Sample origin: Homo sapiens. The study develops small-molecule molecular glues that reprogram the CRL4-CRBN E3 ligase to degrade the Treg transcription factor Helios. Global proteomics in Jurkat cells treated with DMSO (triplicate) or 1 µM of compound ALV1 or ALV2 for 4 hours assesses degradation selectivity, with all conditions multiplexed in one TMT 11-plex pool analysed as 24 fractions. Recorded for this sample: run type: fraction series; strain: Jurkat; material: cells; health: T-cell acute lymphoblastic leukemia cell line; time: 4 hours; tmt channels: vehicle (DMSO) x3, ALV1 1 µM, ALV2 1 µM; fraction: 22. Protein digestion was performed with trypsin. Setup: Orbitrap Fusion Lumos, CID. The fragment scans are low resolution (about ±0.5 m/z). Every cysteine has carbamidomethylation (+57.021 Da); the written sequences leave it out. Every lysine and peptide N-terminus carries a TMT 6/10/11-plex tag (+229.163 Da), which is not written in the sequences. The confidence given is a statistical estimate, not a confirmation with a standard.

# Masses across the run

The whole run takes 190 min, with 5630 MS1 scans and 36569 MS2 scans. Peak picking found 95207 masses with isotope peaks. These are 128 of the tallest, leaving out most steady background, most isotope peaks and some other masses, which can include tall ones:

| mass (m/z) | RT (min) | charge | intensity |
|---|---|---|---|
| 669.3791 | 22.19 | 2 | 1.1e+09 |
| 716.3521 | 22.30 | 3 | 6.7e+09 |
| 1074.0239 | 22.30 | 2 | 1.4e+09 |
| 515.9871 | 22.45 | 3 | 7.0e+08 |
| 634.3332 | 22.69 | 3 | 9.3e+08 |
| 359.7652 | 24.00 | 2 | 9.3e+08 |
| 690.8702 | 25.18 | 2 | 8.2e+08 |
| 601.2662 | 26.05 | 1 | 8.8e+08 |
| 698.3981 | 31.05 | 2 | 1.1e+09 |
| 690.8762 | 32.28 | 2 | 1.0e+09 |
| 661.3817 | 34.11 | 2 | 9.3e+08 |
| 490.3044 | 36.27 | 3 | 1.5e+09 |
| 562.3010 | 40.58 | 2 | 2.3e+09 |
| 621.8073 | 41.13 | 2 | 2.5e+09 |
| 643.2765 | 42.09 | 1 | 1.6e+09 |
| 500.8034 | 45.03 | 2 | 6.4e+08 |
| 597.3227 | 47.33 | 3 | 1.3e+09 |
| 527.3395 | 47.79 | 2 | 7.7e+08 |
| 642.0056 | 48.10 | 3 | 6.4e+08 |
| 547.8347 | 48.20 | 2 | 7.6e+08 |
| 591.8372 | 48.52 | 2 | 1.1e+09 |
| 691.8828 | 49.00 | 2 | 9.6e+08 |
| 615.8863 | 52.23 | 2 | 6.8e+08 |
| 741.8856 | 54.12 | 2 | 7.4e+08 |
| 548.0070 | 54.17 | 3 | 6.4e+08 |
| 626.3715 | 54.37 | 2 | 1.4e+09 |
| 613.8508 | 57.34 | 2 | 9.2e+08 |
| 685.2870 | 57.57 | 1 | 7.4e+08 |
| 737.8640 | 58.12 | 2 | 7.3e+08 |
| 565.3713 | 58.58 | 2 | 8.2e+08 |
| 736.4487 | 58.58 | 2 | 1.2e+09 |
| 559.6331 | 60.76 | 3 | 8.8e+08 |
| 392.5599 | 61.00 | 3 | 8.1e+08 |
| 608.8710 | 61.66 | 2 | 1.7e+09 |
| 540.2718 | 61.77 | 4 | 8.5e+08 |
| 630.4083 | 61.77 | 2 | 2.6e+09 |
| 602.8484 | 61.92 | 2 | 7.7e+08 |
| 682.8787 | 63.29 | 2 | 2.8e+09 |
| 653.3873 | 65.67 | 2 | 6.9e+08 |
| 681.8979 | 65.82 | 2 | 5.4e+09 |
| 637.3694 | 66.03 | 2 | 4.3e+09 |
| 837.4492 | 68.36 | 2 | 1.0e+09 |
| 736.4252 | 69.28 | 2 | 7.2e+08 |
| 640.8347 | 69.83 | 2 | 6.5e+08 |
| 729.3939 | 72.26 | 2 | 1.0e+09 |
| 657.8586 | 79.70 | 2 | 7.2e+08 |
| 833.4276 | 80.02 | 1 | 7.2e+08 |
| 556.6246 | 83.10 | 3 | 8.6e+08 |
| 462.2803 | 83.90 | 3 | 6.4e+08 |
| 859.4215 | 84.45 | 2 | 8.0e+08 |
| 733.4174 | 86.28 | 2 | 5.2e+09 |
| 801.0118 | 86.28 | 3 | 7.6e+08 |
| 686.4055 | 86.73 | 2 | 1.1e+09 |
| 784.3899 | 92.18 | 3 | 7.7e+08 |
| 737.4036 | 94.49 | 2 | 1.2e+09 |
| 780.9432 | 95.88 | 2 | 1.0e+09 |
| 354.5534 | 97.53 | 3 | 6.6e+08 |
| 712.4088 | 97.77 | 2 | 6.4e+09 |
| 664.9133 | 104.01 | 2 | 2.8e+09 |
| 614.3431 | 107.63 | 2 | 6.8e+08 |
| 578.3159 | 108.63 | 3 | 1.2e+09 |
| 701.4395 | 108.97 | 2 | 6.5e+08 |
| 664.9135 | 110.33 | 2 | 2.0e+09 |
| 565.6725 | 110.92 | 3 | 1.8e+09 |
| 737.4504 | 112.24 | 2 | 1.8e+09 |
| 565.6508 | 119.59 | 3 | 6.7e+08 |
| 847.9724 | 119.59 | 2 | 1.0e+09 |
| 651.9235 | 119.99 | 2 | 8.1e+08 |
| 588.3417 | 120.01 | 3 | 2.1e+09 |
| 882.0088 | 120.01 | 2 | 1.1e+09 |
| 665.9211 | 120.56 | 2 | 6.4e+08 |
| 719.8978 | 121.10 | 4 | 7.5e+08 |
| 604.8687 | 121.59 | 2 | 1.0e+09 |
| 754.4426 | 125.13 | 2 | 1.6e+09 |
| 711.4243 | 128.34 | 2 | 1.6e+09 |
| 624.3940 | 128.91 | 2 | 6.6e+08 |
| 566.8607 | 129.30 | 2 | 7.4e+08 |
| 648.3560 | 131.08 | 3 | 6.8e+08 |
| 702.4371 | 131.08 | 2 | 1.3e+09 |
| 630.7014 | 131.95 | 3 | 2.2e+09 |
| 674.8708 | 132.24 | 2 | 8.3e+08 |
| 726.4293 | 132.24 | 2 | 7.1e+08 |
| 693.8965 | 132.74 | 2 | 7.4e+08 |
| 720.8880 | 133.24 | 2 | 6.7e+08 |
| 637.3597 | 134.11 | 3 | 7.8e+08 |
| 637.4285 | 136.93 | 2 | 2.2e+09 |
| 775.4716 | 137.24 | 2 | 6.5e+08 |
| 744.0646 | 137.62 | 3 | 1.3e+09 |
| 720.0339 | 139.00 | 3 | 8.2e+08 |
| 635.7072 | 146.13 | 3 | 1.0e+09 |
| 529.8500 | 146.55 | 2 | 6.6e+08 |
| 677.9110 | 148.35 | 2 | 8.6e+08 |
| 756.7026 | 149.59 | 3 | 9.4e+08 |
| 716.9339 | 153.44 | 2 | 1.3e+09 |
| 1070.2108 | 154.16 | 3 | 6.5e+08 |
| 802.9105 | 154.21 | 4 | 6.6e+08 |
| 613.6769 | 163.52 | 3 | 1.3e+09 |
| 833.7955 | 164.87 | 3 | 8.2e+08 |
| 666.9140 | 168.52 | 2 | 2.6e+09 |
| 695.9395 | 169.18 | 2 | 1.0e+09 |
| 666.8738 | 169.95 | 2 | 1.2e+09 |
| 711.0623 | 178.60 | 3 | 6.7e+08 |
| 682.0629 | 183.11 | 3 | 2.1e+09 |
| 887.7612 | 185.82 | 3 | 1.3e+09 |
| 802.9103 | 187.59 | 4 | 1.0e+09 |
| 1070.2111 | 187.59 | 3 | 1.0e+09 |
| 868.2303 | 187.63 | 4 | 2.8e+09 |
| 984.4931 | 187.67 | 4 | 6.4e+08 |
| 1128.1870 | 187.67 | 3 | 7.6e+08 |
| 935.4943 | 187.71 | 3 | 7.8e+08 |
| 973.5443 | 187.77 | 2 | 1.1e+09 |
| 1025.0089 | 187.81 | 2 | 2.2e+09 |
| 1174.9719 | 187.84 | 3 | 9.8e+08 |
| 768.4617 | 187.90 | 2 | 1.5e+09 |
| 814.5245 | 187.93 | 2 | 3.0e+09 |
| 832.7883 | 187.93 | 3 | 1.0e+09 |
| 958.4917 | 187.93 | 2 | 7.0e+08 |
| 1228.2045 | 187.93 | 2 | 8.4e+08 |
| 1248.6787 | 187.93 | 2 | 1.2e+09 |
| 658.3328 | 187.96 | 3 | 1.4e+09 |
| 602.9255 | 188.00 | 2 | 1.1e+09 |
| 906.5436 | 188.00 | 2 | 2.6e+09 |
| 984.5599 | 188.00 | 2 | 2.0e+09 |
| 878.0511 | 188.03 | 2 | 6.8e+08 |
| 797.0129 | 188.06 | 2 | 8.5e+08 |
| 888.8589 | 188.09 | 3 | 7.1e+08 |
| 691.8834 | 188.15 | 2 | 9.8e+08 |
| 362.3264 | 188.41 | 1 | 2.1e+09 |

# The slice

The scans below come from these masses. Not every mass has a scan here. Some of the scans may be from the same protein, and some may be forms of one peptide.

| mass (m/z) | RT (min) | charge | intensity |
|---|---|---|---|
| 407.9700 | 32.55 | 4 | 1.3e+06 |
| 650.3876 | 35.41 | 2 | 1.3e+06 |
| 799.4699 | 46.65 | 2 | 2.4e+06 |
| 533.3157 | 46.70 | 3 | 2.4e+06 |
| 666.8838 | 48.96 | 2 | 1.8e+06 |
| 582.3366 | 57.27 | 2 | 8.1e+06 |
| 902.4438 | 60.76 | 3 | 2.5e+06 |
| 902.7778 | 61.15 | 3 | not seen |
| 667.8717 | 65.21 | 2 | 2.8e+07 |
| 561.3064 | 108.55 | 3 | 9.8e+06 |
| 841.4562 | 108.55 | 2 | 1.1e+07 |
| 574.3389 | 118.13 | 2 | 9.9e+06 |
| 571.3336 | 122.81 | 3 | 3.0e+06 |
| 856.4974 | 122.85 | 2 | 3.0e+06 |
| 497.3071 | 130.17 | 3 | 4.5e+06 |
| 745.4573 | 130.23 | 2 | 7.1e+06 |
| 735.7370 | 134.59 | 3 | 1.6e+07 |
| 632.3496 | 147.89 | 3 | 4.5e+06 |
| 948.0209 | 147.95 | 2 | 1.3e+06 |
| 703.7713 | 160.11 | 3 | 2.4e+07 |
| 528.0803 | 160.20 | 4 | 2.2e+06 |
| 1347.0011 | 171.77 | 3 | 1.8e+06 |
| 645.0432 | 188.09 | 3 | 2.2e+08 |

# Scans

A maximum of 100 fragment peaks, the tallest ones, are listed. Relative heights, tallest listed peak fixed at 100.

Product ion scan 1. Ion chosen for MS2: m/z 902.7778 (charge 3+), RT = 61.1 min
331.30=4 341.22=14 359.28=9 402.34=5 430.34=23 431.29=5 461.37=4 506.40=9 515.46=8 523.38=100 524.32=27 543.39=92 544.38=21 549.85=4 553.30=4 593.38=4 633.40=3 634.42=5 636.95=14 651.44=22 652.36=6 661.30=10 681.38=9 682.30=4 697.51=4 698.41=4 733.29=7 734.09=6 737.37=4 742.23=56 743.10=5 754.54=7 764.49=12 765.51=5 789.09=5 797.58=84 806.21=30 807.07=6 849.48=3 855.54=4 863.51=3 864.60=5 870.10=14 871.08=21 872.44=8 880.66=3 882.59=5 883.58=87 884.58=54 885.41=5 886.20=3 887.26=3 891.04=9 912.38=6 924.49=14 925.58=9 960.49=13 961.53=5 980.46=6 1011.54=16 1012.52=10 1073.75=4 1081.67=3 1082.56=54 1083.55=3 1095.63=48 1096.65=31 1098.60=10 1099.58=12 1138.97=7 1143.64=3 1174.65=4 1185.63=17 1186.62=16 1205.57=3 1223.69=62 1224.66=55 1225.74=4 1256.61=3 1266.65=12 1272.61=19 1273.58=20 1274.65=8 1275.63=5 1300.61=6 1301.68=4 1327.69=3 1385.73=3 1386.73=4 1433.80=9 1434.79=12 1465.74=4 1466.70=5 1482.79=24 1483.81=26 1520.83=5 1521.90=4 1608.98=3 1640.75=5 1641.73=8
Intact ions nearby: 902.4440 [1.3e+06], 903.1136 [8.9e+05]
Interpreted peaks: 523.38 = y_4, 651.44 = y_5, 764.49 = y_6, 924.49 = y_7, 1011.54 = y_8, 1098.60 = y_9, 549.85 = y_9 2+, 1185.63 = y_10, 593.38 = y_10 2+, 1272.61 = y_11, 636.95 = y_11 2+, 1385.73 = y_12, 1482.79 = y_13, 742.23 = y_13 2+, 806.21 = y_14 2+, 863.51 = y_15 2+, 359.28 = b_1, 430.34 = b_2, 543.39 = b_3, 697.51 = b_5, 754.54 = b_6, 883.58 = b_7, 980.46 = b_8, 1095.63 = b_9, 1223.69 = b_10, 661.30 = b_11 2+, 1433.80 = b_12, 1520.83 = b_13, 633.40 = y_5-H2O, 634.42 = y_5-NH3, 1465.74 = y_13-NH3, 882.59 = b_16-H2O 2+, 331.30 = a_1, 402.34 = a_2, 515.46 = a_3, 506.40 = y_8 2+ or y_4-NH3, 431.29 = b_2 13C, 524.32 = y_4 13C, 544.38 = b_3 13C, 652.36 = y_5 13C, 765.51 = y_6 13C, 884.58 = b_7 13C, 925.58 = y_7 13C, 1012.52 = y_8 13C, 1096.65 = b_9 13C, 1186.62 = y_10 13C, 1224.66 = b_10 13C, 1483.81 = y_13 13C, 1521.90 = b_13 13C
Proposed sequence: EAIPGGEPDQPLSSSSCLQPNHR selected as M+1
Reliability: likely
Alternative assignments: EAIPGGEPDQ[Deamidated]PLSSSSCLQPNHR (unlikely)
The 1 Da shift has two readings: isotope or deamidation.
Protein: Histone acetyltransferase KAT5 (KAT5, Q92993)

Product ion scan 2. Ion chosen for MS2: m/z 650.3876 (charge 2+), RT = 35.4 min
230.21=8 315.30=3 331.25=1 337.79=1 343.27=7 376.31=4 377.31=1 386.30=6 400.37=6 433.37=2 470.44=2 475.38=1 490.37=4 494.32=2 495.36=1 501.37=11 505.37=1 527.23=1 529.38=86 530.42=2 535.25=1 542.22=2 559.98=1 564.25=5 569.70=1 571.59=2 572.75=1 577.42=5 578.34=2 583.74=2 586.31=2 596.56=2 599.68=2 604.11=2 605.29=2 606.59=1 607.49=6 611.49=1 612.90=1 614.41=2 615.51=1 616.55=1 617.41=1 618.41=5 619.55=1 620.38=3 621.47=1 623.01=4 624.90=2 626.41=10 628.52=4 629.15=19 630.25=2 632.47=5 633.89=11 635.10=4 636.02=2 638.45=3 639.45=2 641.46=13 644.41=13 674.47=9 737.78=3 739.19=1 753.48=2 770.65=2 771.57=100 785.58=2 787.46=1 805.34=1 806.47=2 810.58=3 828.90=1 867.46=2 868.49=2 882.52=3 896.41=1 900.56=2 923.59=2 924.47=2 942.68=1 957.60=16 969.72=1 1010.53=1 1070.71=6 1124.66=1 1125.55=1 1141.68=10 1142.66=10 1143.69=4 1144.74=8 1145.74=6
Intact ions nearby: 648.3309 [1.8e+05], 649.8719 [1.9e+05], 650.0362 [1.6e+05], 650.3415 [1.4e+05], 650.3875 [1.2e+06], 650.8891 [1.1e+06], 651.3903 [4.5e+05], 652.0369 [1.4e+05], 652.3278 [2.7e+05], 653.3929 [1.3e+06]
Interpreted peaks: 376.31 = y_1, 433.37 = y_2, 490.37 = y_3, 577.42 = y_4, 674.47 = y_5, 771.57 = y_6, 386.30 = y_6 2+, 900.56 = y_7, 957.60 = y_8, 343.27 = b_1, 400.37 = b_2, 529.38 = b_3, 626.41 = b_4, 810.58 = b_6, 867.46 = b_7, 924.47 = b_8, 882.52 = y_7-H2O, 315.30 = a_1, 501.37 = a_3, 641.46 = precursor-H2O 2+, 530.42 = b_3 13C, 578.34 = y_4 13C
Proposed sequence: LGEPPSGGK
Reliability: confident
Alternative assignments: nothing close
Protein: Pleckstrin homology domain-containing family G member 2 (PLEKHG2, Q9H7P9)

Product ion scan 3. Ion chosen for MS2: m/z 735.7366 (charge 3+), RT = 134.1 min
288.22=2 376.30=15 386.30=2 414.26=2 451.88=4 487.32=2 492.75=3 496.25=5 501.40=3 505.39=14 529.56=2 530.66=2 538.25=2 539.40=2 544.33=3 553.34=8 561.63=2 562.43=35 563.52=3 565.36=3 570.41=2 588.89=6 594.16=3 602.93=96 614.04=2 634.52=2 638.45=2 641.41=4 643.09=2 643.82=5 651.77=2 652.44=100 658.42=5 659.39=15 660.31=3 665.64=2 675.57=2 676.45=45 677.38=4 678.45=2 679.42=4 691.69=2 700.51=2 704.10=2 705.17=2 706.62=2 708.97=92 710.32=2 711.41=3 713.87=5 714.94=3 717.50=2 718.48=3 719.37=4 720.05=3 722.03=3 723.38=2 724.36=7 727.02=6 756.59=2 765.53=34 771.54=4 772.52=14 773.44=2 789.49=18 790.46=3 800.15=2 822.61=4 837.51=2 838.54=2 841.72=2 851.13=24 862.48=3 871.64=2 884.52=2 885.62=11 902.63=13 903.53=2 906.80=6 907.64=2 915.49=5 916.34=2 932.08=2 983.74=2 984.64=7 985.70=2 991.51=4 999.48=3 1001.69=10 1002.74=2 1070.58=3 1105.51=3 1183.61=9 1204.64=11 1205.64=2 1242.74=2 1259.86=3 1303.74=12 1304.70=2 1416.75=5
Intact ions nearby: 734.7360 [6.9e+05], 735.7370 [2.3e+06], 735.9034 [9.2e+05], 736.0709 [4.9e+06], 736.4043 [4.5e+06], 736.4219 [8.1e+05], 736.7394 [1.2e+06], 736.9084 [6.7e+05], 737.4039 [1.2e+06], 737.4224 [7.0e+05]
Interpreted peaks: 376.30 = y_1, 505.39 = y_2, 562.43 = y_3, 676.45 = y_4, 789.49 = y_5, 902.63 = y_6, 451.88 = y_6 2+, 1001.69 = y_7, 501.40 = y_7 2+, 862.48 = b_6, 991.51 = b_7, 1105.51 = b_8, 553.34 = b_8 2+, 1204.64 = b_9, 602.93 = b_9 2+, 1303.74 = b_10, 652.44 = b_10 2+, 1416.75 = b_11, 708.97 = b_11 2+, 765.53 = b_12 2+, 822.61 = b_13 2+, 851.13 = b_14 2+, 915.49 = b_15 2+, 658.42 = y_4-H2O, 659.39 = y_4-NH3, 771.54 = y_5-H2O, 772.52 = y_5-NH3, 885.62 = y_6-NH3, 983.74 = y_7-H2O, 984.64 = y_7-NH3, 563.52 = y_3 13C, 660.31 = y_4-NH3 13C, 677.38 = y_4 13C, 773.44 = y_5-NH3 13C, 790.46 = y_5 13C, 903.53 = y_6 13C, 985.70 = y_7-NH3 13C, 1002.74 = y_7 13C, 1205.64 = b_9 13C, 1304.70 = b_10 13C
Proposed sequence: SGTNCLENVVILNGEK
Reliability: confident
Alternative assignments: nothing close
Protein: Brefeldin A-inhibited guanine nucleotide-exchange protein 1 (ARFGEF1, Q9Y6D6)

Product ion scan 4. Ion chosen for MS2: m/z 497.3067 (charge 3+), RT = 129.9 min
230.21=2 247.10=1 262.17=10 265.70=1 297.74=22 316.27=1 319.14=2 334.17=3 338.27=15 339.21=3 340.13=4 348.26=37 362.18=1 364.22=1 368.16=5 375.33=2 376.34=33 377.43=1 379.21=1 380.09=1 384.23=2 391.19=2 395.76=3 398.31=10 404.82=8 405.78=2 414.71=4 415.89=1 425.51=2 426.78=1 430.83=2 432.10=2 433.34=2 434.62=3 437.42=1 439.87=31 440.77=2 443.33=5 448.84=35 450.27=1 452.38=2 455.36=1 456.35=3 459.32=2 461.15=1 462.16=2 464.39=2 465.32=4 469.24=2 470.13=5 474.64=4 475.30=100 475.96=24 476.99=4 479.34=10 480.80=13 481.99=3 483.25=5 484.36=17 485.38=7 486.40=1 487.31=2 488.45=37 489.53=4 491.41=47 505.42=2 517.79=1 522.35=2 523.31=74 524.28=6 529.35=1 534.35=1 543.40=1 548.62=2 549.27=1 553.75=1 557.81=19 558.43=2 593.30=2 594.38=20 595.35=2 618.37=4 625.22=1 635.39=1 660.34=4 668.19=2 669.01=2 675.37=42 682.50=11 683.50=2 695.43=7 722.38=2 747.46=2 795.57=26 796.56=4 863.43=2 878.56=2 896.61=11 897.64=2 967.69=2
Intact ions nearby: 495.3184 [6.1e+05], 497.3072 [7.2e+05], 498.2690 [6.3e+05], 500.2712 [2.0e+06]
Interpreted peaks: 376.34 = y_1, 523.31 = y_2, 262.17 = y_2 2+, 594.38 = y_3, 297.74 = y_3 2+, 695.43 = y_4, 348.26 = y_4 2+, 404.82 = y_5 2+, 456.35 = b_2, 682.50 = b_4, 795.57 = b_5, 398.31 = b_5 2+, 896.61 = b_6, 448.84 = b_6 2+, 484.36 = b_7 2+, 557.81 = b_8 2+, 878.56 = b_6-H2O, 439.87 = b_6-H2O 2+, 475.30 = b_7-H2O 2+, 491.41 = precursor-H2O 3+, 377.43 = y_1 13C, 524.28 = y_2 13C, 595.35 = y_3 13C, 683.50 = b_4 13C, 796.56 = b_5 13C, 897.64 = b_6 13C
Proposed sequence: IIPEITAM[Oxidation]K
Reliability: confident
Alternative assignments: nothing close
Protein: DNA topoisomerase 2-beta (TOP2B, Q02880)

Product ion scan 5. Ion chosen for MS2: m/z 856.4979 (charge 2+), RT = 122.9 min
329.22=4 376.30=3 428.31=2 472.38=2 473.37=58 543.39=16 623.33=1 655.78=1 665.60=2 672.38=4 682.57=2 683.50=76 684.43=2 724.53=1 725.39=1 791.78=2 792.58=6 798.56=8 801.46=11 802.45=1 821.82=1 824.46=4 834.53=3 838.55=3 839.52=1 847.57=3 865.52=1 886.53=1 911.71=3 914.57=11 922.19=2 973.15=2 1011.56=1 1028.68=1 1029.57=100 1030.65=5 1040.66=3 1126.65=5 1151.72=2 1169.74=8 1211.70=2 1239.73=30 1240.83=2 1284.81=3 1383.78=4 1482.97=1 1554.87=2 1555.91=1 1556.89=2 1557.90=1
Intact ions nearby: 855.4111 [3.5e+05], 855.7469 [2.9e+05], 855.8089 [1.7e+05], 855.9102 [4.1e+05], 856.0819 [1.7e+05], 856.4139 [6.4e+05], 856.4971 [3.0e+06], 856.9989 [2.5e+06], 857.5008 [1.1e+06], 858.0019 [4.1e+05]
Interpreted peaks: 376.30 = y_1, 473.37 = y_2, 683.50 = y_4, 798.56 = y_5, 911.71 = y_6, 1040.66 = y_7, 1169.74 = y_8, 1284.81 = y_9, 1383.78 = y_10, 329.22 = b_1, 428.31 = b_2, 543.39 = b_3, 672.38 = b_4, 801.46 = b_5, 914.57 = b_6, 1029.57 = b_7, 1126.65 = b_8, 1239.73 = b_9, 1151.72 = y_8-H2O, 1011.56 = b_7-H2O, 1211.70 = a_9, 847.57 = precursor-H2O 2+, 684.43 = y_4 13C, 802.45 = b_5 13C, 1030.65 = b_7 13C, 1240.83 = b_9 13C
Proposed sequence: VVDEEIDPIPK
Reliability: confident
Alternative assignments: nothing close
Protein: Integrator complex subunit 14 (INTS14, Q96SY0)

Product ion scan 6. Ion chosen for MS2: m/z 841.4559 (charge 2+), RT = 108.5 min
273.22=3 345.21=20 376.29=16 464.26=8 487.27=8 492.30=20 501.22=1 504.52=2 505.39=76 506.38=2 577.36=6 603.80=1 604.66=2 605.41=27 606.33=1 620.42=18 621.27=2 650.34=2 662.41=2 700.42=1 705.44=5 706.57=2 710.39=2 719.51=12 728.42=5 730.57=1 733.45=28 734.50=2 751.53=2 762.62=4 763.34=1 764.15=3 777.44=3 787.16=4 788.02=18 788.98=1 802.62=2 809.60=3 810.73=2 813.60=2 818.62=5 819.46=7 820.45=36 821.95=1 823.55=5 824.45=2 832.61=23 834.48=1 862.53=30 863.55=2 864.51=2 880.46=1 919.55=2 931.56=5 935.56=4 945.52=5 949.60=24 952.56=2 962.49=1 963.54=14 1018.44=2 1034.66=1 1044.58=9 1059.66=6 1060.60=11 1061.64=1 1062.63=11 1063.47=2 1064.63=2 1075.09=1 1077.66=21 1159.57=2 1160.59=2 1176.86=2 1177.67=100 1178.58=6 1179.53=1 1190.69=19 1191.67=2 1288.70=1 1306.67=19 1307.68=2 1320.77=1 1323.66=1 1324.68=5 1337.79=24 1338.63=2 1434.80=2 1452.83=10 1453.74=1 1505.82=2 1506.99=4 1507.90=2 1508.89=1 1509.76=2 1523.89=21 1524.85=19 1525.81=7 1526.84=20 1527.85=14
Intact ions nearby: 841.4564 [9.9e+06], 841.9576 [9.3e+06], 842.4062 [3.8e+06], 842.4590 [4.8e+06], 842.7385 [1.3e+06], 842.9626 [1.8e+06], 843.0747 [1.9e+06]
Interpreted peaks: 376.29 = y_1, 505.39 = y_2, 620.42 = y_3, 719.51 = y_4, 820.45 = y_5, 949.60 = y_6, 1077.66 = y_7, 1190.69 = y_8, 1337.79 = y_9, 345.21 = b_1, 492.30 = b_2, 605.41 = b_3, 733.45 = b_4, 862.53 = b_5, 963.54 = b_6, 1062.63 = b_7, 1177.67 = b_8, 1306.67 = b_9, 487.27 = y_2-H2O, 802.62 = y_5-H2O, 931.56 = y_6-H2O, 1059.66 = y_7-H2O, 1060.60 = y_7-NH3, 945.52 = b_6-H2O, 1044.58 = b_7-H2O, 1159.57 = b_8-H2O, 464.26 = a_2, 577.36 = a_3, 705.44 = a_4, 935.56 = a_6, 832.61 = precursor-H2O 2+, 506.38 = y_2 13C, 606.33 = b_3 13C, 621.27 = y_3 13C, 734.50 = b_4 13C, 863.55 = b_5 13C, 1061.64 = y_7-NH3 13C, 1063.47 = b_7 13C, 1178.58 = b_8 13C, 1191.67 = y_8 13C, 1307.68 = b_9 13C, 1338.63 = y_9 13C
Proposed sequence: DFLQETVDEK
Reliability: confident
Alternative assignments: nothing close
Protein: Centrosomal protein of 135 kDa (CEP135, Q66GS9)

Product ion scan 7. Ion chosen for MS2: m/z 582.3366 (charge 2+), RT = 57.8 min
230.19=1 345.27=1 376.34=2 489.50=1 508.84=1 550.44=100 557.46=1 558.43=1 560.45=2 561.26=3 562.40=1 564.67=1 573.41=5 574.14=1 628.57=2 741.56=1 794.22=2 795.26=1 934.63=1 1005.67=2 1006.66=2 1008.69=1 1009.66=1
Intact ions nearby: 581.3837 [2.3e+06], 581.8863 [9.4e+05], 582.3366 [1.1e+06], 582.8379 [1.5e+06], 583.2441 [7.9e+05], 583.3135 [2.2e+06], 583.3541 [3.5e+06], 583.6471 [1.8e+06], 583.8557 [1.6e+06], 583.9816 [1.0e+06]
Interpreted peaks: 573.41 = precursor-H2O 2+
Proposed sequence: DIVALM[Oxidation]TR
Reliability: probable
Alternative assignments: nothing close
Protein: DNA topoisomerase 2-beta (TOP2B, Q02880)

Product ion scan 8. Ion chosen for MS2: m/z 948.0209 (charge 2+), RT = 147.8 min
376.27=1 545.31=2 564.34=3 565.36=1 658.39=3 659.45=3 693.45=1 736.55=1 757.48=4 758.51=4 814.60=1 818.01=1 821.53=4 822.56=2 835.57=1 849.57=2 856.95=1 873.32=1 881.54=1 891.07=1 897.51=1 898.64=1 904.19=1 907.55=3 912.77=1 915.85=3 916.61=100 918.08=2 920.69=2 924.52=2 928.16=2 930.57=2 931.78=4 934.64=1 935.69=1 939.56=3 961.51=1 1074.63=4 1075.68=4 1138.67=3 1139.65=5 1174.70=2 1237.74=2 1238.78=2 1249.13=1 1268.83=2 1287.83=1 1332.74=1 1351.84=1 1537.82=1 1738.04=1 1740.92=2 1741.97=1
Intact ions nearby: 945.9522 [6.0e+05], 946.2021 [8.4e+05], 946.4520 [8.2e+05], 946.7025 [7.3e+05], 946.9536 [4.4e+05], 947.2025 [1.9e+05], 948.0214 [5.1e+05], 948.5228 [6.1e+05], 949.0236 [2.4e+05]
Interpreted peaks: 376.27 = y_1, 564.34 = y_3, 693.45 = y_4, 821.53 = y_6, 1138.67 = y_9, 545.31 = b_2, 658.39 = b_3, 757.48 = b_4, 961.51 = b_6, 1074.63 = b_7, 916.61 = y_7-H2O, 565.36 = y_3 13C, 822.56 = y_6 13C
Proposed sequence: EWLVGM[Oxidation]LGAESTK
Reliability: confident
Alternative assignments: nothing close
Protein: DNA topoisomerase 2-beta (TOP2B, Q02880)

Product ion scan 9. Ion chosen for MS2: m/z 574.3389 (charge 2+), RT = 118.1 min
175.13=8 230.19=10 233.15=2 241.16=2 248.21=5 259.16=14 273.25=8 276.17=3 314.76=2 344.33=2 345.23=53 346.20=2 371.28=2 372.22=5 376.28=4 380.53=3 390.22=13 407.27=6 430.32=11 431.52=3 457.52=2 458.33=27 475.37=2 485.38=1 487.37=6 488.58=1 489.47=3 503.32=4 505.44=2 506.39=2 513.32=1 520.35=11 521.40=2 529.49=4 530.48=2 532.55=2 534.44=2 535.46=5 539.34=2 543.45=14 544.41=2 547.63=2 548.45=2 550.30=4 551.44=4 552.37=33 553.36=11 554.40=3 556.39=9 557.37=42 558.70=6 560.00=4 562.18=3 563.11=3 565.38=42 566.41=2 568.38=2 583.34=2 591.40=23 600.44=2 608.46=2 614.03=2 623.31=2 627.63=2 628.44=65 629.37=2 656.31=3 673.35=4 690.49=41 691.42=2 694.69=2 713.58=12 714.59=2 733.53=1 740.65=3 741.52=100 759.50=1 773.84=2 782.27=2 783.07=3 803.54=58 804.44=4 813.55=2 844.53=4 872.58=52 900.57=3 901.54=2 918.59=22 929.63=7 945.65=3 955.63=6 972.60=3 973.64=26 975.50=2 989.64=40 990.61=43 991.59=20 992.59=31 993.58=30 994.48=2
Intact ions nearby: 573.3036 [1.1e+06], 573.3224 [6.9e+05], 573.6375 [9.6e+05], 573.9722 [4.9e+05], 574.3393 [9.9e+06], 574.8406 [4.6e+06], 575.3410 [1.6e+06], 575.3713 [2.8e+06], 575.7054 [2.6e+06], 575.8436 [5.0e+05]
Interpreted peaks: 175.13 = y_1, 276.17 = y_2, 407.27 = y_3, 520.35 = y_4, 591.40 = y_5, 690.49 = y_6, 803.54 = y_7, 345.23 = b_1, 458.33 = b_2, 557.37 = b_3, 628.44 = b_4, 741.52 = b_5, 872.58 = b_6, 973.64 = b_7, 259.16 = y_2-NH3, 390.22 = y_3-NH3, 503.32 = y_4-NH3, 539.34 = b_3-H2O, 955.63 = b_7-H2O, 430.32 = a_2, 529.49 = a_3, 713.58 = a_5, 844.53 = a_6, 945.65 = a_7, 565.38 = precursor-H2O 2+, 521.40 = y_4 13C, 629.37 = b_4 13C, 691.42 = y_6 13C, 804.44 = y_7 13C
Proposed sequence: DIVALMTR
Reliability: confident
Alternative assignments: nothing close
Protein: DNA topoisomerase 2-beta (TOP2B, Q02880)

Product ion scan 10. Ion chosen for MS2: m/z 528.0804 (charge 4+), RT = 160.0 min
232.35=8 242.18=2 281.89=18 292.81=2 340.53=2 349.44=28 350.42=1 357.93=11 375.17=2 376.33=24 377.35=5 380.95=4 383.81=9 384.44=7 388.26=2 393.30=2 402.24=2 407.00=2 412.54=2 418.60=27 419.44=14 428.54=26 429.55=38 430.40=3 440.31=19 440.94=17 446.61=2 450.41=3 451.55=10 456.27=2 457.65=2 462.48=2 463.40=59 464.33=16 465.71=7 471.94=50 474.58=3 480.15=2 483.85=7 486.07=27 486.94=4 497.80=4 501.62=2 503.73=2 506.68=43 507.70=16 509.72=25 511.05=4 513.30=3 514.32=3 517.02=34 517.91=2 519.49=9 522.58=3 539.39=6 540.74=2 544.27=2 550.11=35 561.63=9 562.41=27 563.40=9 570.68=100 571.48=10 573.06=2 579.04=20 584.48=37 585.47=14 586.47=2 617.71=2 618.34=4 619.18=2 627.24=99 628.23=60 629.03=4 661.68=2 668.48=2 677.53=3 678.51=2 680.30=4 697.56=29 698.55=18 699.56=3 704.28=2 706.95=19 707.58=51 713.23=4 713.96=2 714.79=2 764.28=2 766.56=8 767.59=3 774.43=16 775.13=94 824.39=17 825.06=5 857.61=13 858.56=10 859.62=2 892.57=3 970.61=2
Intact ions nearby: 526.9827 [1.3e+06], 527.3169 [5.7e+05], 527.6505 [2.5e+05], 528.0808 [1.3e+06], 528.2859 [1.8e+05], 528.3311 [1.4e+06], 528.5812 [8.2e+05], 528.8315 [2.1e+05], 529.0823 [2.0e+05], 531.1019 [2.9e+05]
Interpreted peaks: 376.33 = y_1, 463.40 = y_2, 232.35 = y_2 2+, 562.41 = y_3, 281.89 = y_3 2+, 506.68 = y_7 2+, 570.68 = y_8 2+, 627.24 = y_9 2+, 418.60 = y_9 3+, 706.95 = y_10 2+, 471.94 = y_10 3+, 509.72 = y_11 3+, 584.48 = b_4, 697.56 = b_5, 857.61 = b_6, 970.61 = b_7, 486.07 = b_7 2+, 550.11 = b_8 2+, 774.43 = b_12 2+, 824.39 = b_13 2+, 428.54 = y_6 2+ or a_2, 377.35 = y_1 13C, 464.33 = y_2 13C, 563.40 = y_3 13C, 585.47 = b_4 13C
Proposed sequence: LLGALCLQRPPVVSK
Reliability: confident
Alternative assignments: nothing close
Protein: Large ribosomal subunit protein mL46 (MRPL46, Q9H2W6)

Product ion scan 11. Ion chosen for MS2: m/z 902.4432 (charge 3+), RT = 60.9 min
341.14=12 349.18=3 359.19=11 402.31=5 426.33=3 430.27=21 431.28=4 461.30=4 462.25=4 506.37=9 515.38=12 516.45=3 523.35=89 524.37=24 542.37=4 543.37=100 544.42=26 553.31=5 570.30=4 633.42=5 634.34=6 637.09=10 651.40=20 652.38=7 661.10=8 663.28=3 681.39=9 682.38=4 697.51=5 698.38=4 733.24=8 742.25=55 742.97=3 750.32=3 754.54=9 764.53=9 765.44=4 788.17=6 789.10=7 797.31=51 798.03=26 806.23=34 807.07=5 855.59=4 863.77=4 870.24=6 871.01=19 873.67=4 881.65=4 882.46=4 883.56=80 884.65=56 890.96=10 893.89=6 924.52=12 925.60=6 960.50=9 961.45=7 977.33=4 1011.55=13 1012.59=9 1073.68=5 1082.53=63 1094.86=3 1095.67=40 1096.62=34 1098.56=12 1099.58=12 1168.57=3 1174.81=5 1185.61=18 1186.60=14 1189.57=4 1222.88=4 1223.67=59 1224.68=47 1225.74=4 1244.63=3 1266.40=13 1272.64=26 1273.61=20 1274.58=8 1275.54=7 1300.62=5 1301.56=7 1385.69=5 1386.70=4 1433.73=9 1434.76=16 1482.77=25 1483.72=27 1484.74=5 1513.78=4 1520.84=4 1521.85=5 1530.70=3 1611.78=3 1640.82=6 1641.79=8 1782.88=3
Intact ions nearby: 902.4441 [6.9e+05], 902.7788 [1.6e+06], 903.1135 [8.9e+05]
Interpreted peaks: 426.33 = y_3, 523.35 = y_4, 651.40 = y_5, 764.53 = y_6, 924.52 = y_7, 1011.55 = y_8, 1098.56 = y_9, 1185.61 = y_10, 1272.64 = y_11, 637.09 = y_11 2+, 1385.69 = y_12, 1482.77 = y_13, 742.25 = y_13 2+, 806.23 = y_14 2+, 359.19 = b_1, 430.27 = b_2, 543.37 = b_3, 697.51 = b_5, 754.54 = b_6, 883.56 = b_7, 1095.67 = b_9, 1223.67 = b_10, 661.10 = b_11 2+, 1433.73 = b_12, 1520.84 = b_13, 1266.40 = b_22 2+, 633.42 = y_5-H2O, 634.34 = y_5-NH3, 1168.57 = y_10-NH3, 882.46 = b_16-H2O 2+, 402.31 = a_2, 515.38 = a_3, 506.37 = y_8 2+ or y_4-NH3, 431.28 = b_2 13C, 524.37 = y_4 13C, 544.42 = b_3 13C, 652.38 = y_5 13C, 765.44 = y_6 13C, 884.65 = b_7 13C, 925.60 = y_7 13C, 1012.59 = y_8 13C, 1096.62 = b_9 13C, 1186.60 = y_10 13C, 1224.68 = b_10 13C, 1273.61 = y_11 13C, 1386.70 = y_12 13C, 1483.72 = y_13 13C, 1521.85 = b_13 13C
Proposed sequence: EAIPGGEPDQPLSSSSCLQPNHR
Reliability: confident
Alternative assignments: nothing close
Protein: Histone acetyltransferase KAT5 (KAT5, Q92993)

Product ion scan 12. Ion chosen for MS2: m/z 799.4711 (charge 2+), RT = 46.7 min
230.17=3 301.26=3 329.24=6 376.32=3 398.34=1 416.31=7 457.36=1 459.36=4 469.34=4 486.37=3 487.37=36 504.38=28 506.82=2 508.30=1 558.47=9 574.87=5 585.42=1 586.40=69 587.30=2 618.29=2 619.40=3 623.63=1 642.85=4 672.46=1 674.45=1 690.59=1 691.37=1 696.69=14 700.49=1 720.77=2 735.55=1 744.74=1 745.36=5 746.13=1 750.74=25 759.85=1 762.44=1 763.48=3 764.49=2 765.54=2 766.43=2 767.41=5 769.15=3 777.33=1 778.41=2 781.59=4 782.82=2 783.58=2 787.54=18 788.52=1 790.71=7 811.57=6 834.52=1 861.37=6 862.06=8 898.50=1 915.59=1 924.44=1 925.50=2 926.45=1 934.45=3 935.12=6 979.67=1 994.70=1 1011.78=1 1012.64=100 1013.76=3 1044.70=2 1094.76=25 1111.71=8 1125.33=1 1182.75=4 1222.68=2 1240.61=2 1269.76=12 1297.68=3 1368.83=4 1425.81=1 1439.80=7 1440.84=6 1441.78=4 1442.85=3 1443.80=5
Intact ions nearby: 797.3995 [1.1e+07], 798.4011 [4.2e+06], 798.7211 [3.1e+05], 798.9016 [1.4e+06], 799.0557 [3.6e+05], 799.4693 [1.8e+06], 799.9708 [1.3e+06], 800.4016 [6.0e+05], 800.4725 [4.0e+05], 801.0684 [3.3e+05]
Interpreted peaks: 376.32 = y_1, 504.38 = y_2, 619.40 = y_3, 787.54 = y_5, 1012.64 = y_7, 1111.71 = y_8, 1182.75 = y_9, 1269.76 = y_10, 329.24 = b_1, 416.31 = b_2, 487.37 = b_3, 586.40 = b_4, 811.57 = b_6, 979.67 = b_8, 1094.76 = b_9, 1222.68 = b_10, 486.37 = y_2-H2O, 469.34 = b_3-H2O, 301.26 = a_1, 459.36 = a_3, 558.47 = a_4, 790.71 = precursor-H2O 2+, 587.30 = b_4 13C, 788.52 = y_5 13C, 1013.76 = y_7 13C
Proposed sequence: VSAVPQPADQK
Reliability: confident
Alternative assignments: nothing close
Protein: Centrosome-associated protein ALMS1 (ALMS1, Q8TCU4)

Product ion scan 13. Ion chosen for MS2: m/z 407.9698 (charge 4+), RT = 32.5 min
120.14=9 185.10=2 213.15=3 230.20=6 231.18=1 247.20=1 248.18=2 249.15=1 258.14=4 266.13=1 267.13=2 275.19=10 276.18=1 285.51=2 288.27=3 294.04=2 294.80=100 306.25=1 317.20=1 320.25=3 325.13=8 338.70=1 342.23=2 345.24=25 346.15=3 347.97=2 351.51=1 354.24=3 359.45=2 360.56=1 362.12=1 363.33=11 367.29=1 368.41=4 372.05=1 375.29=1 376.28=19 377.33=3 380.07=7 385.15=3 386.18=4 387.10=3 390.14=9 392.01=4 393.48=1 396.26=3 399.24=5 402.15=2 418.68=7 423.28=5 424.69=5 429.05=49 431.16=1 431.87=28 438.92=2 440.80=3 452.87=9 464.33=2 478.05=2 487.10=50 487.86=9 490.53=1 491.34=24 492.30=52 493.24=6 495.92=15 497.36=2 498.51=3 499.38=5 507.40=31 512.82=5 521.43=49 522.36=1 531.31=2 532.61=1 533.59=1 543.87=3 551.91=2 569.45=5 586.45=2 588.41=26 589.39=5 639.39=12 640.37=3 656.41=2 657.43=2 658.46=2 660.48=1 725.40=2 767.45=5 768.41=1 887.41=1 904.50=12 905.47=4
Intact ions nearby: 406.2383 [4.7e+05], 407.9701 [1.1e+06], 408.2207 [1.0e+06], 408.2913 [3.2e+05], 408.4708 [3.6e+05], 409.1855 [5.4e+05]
Interpreted peaks: 376.28 = y_1, 491.34 = y_2, 588.41 = y_3, 294.80 = y_3 2+, 725.40 = y_4, 363.33 = y_4 2+, 431.87 = y_5 2+, 495.92 = y_6 2+, 569.45 = y_7 2+, 429.05 = y_8 3+, 345.24 = b_1, 492.30 = b_2, 639.39 = b_3, 767.45 = b_4, 904.50 = b_5, 452.87 = b_5 2+, 521.43 = b_6 2+, 120.14 = Imm-F, 377.33 = y_1 13C, 493.24 = b_2 13C, 589.39 = y_3 13C, 640.37 = b_3 13C, 768.41 = b_4 13C, 905.47 = b_5 13C
Proposed sequence: DFFQHHPDK
Reliability: confident
Alternative assignments: nothing close
Protein: Centrosome-associated protein ALMS1 (ALMS1, Q8TCU4)

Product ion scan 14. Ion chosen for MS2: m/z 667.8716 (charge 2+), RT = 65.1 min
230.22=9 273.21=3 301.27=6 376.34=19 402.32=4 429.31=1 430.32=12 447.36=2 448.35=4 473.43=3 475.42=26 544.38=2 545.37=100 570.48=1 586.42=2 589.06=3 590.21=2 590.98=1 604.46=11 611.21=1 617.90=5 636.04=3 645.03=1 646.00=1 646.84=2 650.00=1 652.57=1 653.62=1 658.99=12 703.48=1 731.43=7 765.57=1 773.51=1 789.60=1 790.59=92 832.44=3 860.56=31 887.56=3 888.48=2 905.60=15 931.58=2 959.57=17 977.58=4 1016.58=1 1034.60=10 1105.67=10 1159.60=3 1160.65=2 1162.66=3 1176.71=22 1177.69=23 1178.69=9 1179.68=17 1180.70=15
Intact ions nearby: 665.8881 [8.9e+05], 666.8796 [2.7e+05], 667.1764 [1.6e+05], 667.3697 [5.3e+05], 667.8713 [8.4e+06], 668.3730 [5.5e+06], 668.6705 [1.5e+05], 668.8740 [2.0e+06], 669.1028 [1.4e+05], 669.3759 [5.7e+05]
Interpreted peaks: 376.34 = y_1, 475.42 = y_2, 604.46 = y_3, 790.59 = y_4, 905.60 = y_5, 1034.60 = y_6, 301.27 = b_1, 430.32 = b_2, 545.37 = b_3, 731.43 = b_4, 860.56 = b_5, 959.57 = b_6, 887.56 = y_5-H2O, 273.21 = a_1, 402.32 = a_2, 832.44 = a_5, 658.99 = precursor-H2O 2+
Proposed sequence: AEDWEVK
Reliability: confident
Alternative assignments: nothing close
Protein: Centrosomal protein of 135 kDa (CEP135, Q66GS9)

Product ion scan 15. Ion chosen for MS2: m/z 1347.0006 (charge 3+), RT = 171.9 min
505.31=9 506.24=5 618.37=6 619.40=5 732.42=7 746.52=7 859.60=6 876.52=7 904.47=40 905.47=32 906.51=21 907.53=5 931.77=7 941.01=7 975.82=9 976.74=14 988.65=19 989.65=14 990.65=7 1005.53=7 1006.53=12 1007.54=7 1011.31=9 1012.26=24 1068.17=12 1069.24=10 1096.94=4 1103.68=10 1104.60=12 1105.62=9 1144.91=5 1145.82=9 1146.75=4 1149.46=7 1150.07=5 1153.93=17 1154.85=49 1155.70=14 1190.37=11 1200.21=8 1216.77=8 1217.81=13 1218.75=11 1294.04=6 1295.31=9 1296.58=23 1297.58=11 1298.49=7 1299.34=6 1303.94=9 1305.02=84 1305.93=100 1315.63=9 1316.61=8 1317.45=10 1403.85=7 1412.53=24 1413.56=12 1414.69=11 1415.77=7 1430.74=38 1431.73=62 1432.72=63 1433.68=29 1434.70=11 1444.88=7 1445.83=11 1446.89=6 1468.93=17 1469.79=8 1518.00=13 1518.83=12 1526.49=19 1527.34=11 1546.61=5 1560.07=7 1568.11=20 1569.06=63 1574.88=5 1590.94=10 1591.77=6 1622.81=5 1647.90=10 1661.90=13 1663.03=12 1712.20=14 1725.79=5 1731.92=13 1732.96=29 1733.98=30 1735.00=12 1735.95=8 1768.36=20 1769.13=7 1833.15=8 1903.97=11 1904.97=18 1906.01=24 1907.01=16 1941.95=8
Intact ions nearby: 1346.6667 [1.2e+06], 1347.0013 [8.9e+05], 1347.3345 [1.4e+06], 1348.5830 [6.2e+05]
Interpreted peaks: 746.52 = y_4, 859.60 = y_5, 988.65 = y_6, 1103.68 = y_7, 1216.77 = y_8, 1444.88 = y_10, 1731.92 = y_13, 1903.97 = y_15, 1468.93 = y_25 2+, 1568.11 = y_27 2+, 505.31 = b_2, 732.42 = b_4, 904.47 = b_6, 1005.53 = b_7, 1431.73 = b_11, 1068.17 = b_18 2+, 1153.93 = b_20 2+, 1295.31 = y_22-H2O 2+, 1725.79 = b_14-NH3, 876.52 = a_6, 989.65 = y_6 13C, 1432.72 = b_11 13C
Proposed sequence: CDINGDTPN[Deamidated]VDPLTHAALGDASEVEIDELQNQK selected as M+1
Reliability: possible
Alternative assignments: CDIN[Deamidated]GDTPNVDPLTHAALGDASEVEIDELQNQK selected as M+1 (unlikely); CDINGDTPNVDPLTHAALGDASEVEIDELQNQK selected as M+2 (unlikely); CDINGDTPNVDPLTHAALGDASEVEIDELQN[Deamidated]QK selected as M+1 (unlikely)
The 1 Da shift has two readings: isotope or deamidation.
Protein: MAP kinase-activating death domain protein (MADD, Q8WXG6)

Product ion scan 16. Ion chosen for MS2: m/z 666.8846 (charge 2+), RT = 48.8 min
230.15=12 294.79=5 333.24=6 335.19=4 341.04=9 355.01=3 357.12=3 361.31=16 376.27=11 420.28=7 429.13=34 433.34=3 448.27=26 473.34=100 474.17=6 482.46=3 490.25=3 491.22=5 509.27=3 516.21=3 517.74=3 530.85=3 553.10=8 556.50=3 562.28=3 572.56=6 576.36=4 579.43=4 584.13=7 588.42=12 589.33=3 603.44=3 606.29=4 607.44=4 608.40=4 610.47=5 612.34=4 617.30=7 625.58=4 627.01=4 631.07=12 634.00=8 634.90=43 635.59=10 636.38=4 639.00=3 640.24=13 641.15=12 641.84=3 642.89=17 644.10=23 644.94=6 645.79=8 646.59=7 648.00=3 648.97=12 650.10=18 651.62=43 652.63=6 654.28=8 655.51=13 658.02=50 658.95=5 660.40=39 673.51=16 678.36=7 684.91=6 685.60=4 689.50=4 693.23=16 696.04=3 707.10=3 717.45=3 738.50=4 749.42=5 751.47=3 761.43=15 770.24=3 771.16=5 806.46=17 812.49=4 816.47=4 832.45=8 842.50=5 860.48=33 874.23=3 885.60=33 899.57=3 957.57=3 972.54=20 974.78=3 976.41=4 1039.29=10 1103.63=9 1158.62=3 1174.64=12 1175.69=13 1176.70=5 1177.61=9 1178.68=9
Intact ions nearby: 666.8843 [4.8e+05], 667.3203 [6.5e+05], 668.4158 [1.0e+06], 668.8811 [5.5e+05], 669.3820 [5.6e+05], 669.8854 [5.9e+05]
Interpreted peaks: 376.27 = y_1, 473.34 = y_2, 572.56 = y_3, 673.51 = y_4, 885.60 = y_6, 972.54 = y_7, 361.31 = b_1, 448.27 = b_2, 660.40 = b_4, 761.43 = b_5, 860.48 = b_6, 957.57 = b_7, 655.51 = y_4-H2O, 842.50 = b_6-H2O, 333.24 = a_1, 420.28 = a_2, 832.45 = a_6, 658.02 = precursor-H2O 2+, 474.17 = y_2 13C
Proposed sequence: MSPDTVPK
Reliability: confident
Alternative assignments: nothing close
Protein: Centrosome-associated protein ALMS1 (ALMS1, Q8TCU4)

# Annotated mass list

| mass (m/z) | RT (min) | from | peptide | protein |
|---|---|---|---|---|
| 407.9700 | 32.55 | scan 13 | DFFQHHPDK | ALMS1 |
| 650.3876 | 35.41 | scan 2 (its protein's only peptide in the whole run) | LGEPPSGGK | PLEKHG2 (rests on one peptide) |
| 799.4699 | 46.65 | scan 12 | VSAVPQPADQK | ALMS1 |
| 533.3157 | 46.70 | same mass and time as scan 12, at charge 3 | VSAVPQPADQK | ALMS1 |
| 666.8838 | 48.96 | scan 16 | MSPDTVPK | ALMS1 |
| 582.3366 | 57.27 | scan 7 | DIVALM[Oxidation]TR | TOP2B |
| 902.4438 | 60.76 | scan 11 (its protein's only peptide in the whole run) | EAIPGGEPDQPLSSSSCLQPNHR | KAT5 (rests on one peptide) |
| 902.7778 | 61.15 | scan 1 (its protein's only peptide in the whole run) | EAIPGGEPDQPLSSSSCLQPNHR selected as M+1 (uncertain) | KAT5 (rests on one peptide) |
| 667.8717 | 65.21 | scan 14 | AEDWEVK | CEP135 |
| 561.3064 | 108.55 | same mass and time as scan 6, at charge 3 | DFLQETVDEK | CEP135 |
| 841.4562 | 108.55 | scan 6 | DFLQETVDEK | CEP135 |
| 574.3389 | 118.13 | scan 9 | DIVALMTR | TOP2B |
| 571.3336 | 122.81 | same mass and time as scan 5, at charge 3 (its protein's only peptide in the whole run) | VVDEEIDPIPK | INTS14 (rests on one peptide) |
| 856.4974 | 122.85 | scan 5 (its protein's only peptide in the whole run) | VVDEEIDPIPK | INTS14 (rests on one peptide) |
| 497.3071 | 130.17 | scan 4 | IIPEITAM[Oxidation]K | TOP2B |
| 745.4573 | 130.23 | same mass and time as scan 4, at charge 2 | IIPEITAM[Oxidation]K | TOP2B |
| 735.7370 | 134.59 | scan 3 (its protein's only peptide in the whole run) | SGTNCLENVVILNGEK | ARFGEF1 (rests on one peptide) |
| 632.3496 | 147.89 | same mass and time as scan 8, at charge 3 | EWLVGM[Oxidation]LGAESTK | TOP2B |
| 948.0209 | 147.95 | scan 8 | EWLVGM[Oxidation]LGAESTK | TOP2B |
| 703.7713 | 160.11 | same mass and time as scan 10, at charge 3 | LLGALCLQRPPVVSK | MRPL46 |
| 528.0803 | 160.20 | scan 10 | LLGALCLQRPPVVSK | MRPL46 |
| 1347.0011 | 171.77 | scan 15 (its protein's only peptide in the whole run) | CDINGDTPN[Deamidated]VDPLTHAALGDASEVEIDELQNQK selected as M+1 (uncertain) | MADD (rests on one peptide) |
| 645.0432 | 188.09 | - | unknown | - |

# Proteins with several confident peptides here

- Scans 4, 7, 8 and 9: 3 peptides of DNA topoisomerase 2-beta (TOP2B, Q02880). These scans cover residues 255-262, 1056-1068 and 1242-1250 of its 1626 residues.
- Scans 6 and 14: 2 peptides of Centrosomal protein of 135 kDa (CEP135, Q66GS9). These scans cover residues 737-746 and 890-896 of its 1140 residues.
- Scans 12, 13 and 16: 3 peptides of Centrosome-associated protein ALMS1 (ALMS1, Q8TCU4). These scans cover residues 463-470, 1738-1748 and 3513-3521 of its 4168 residues.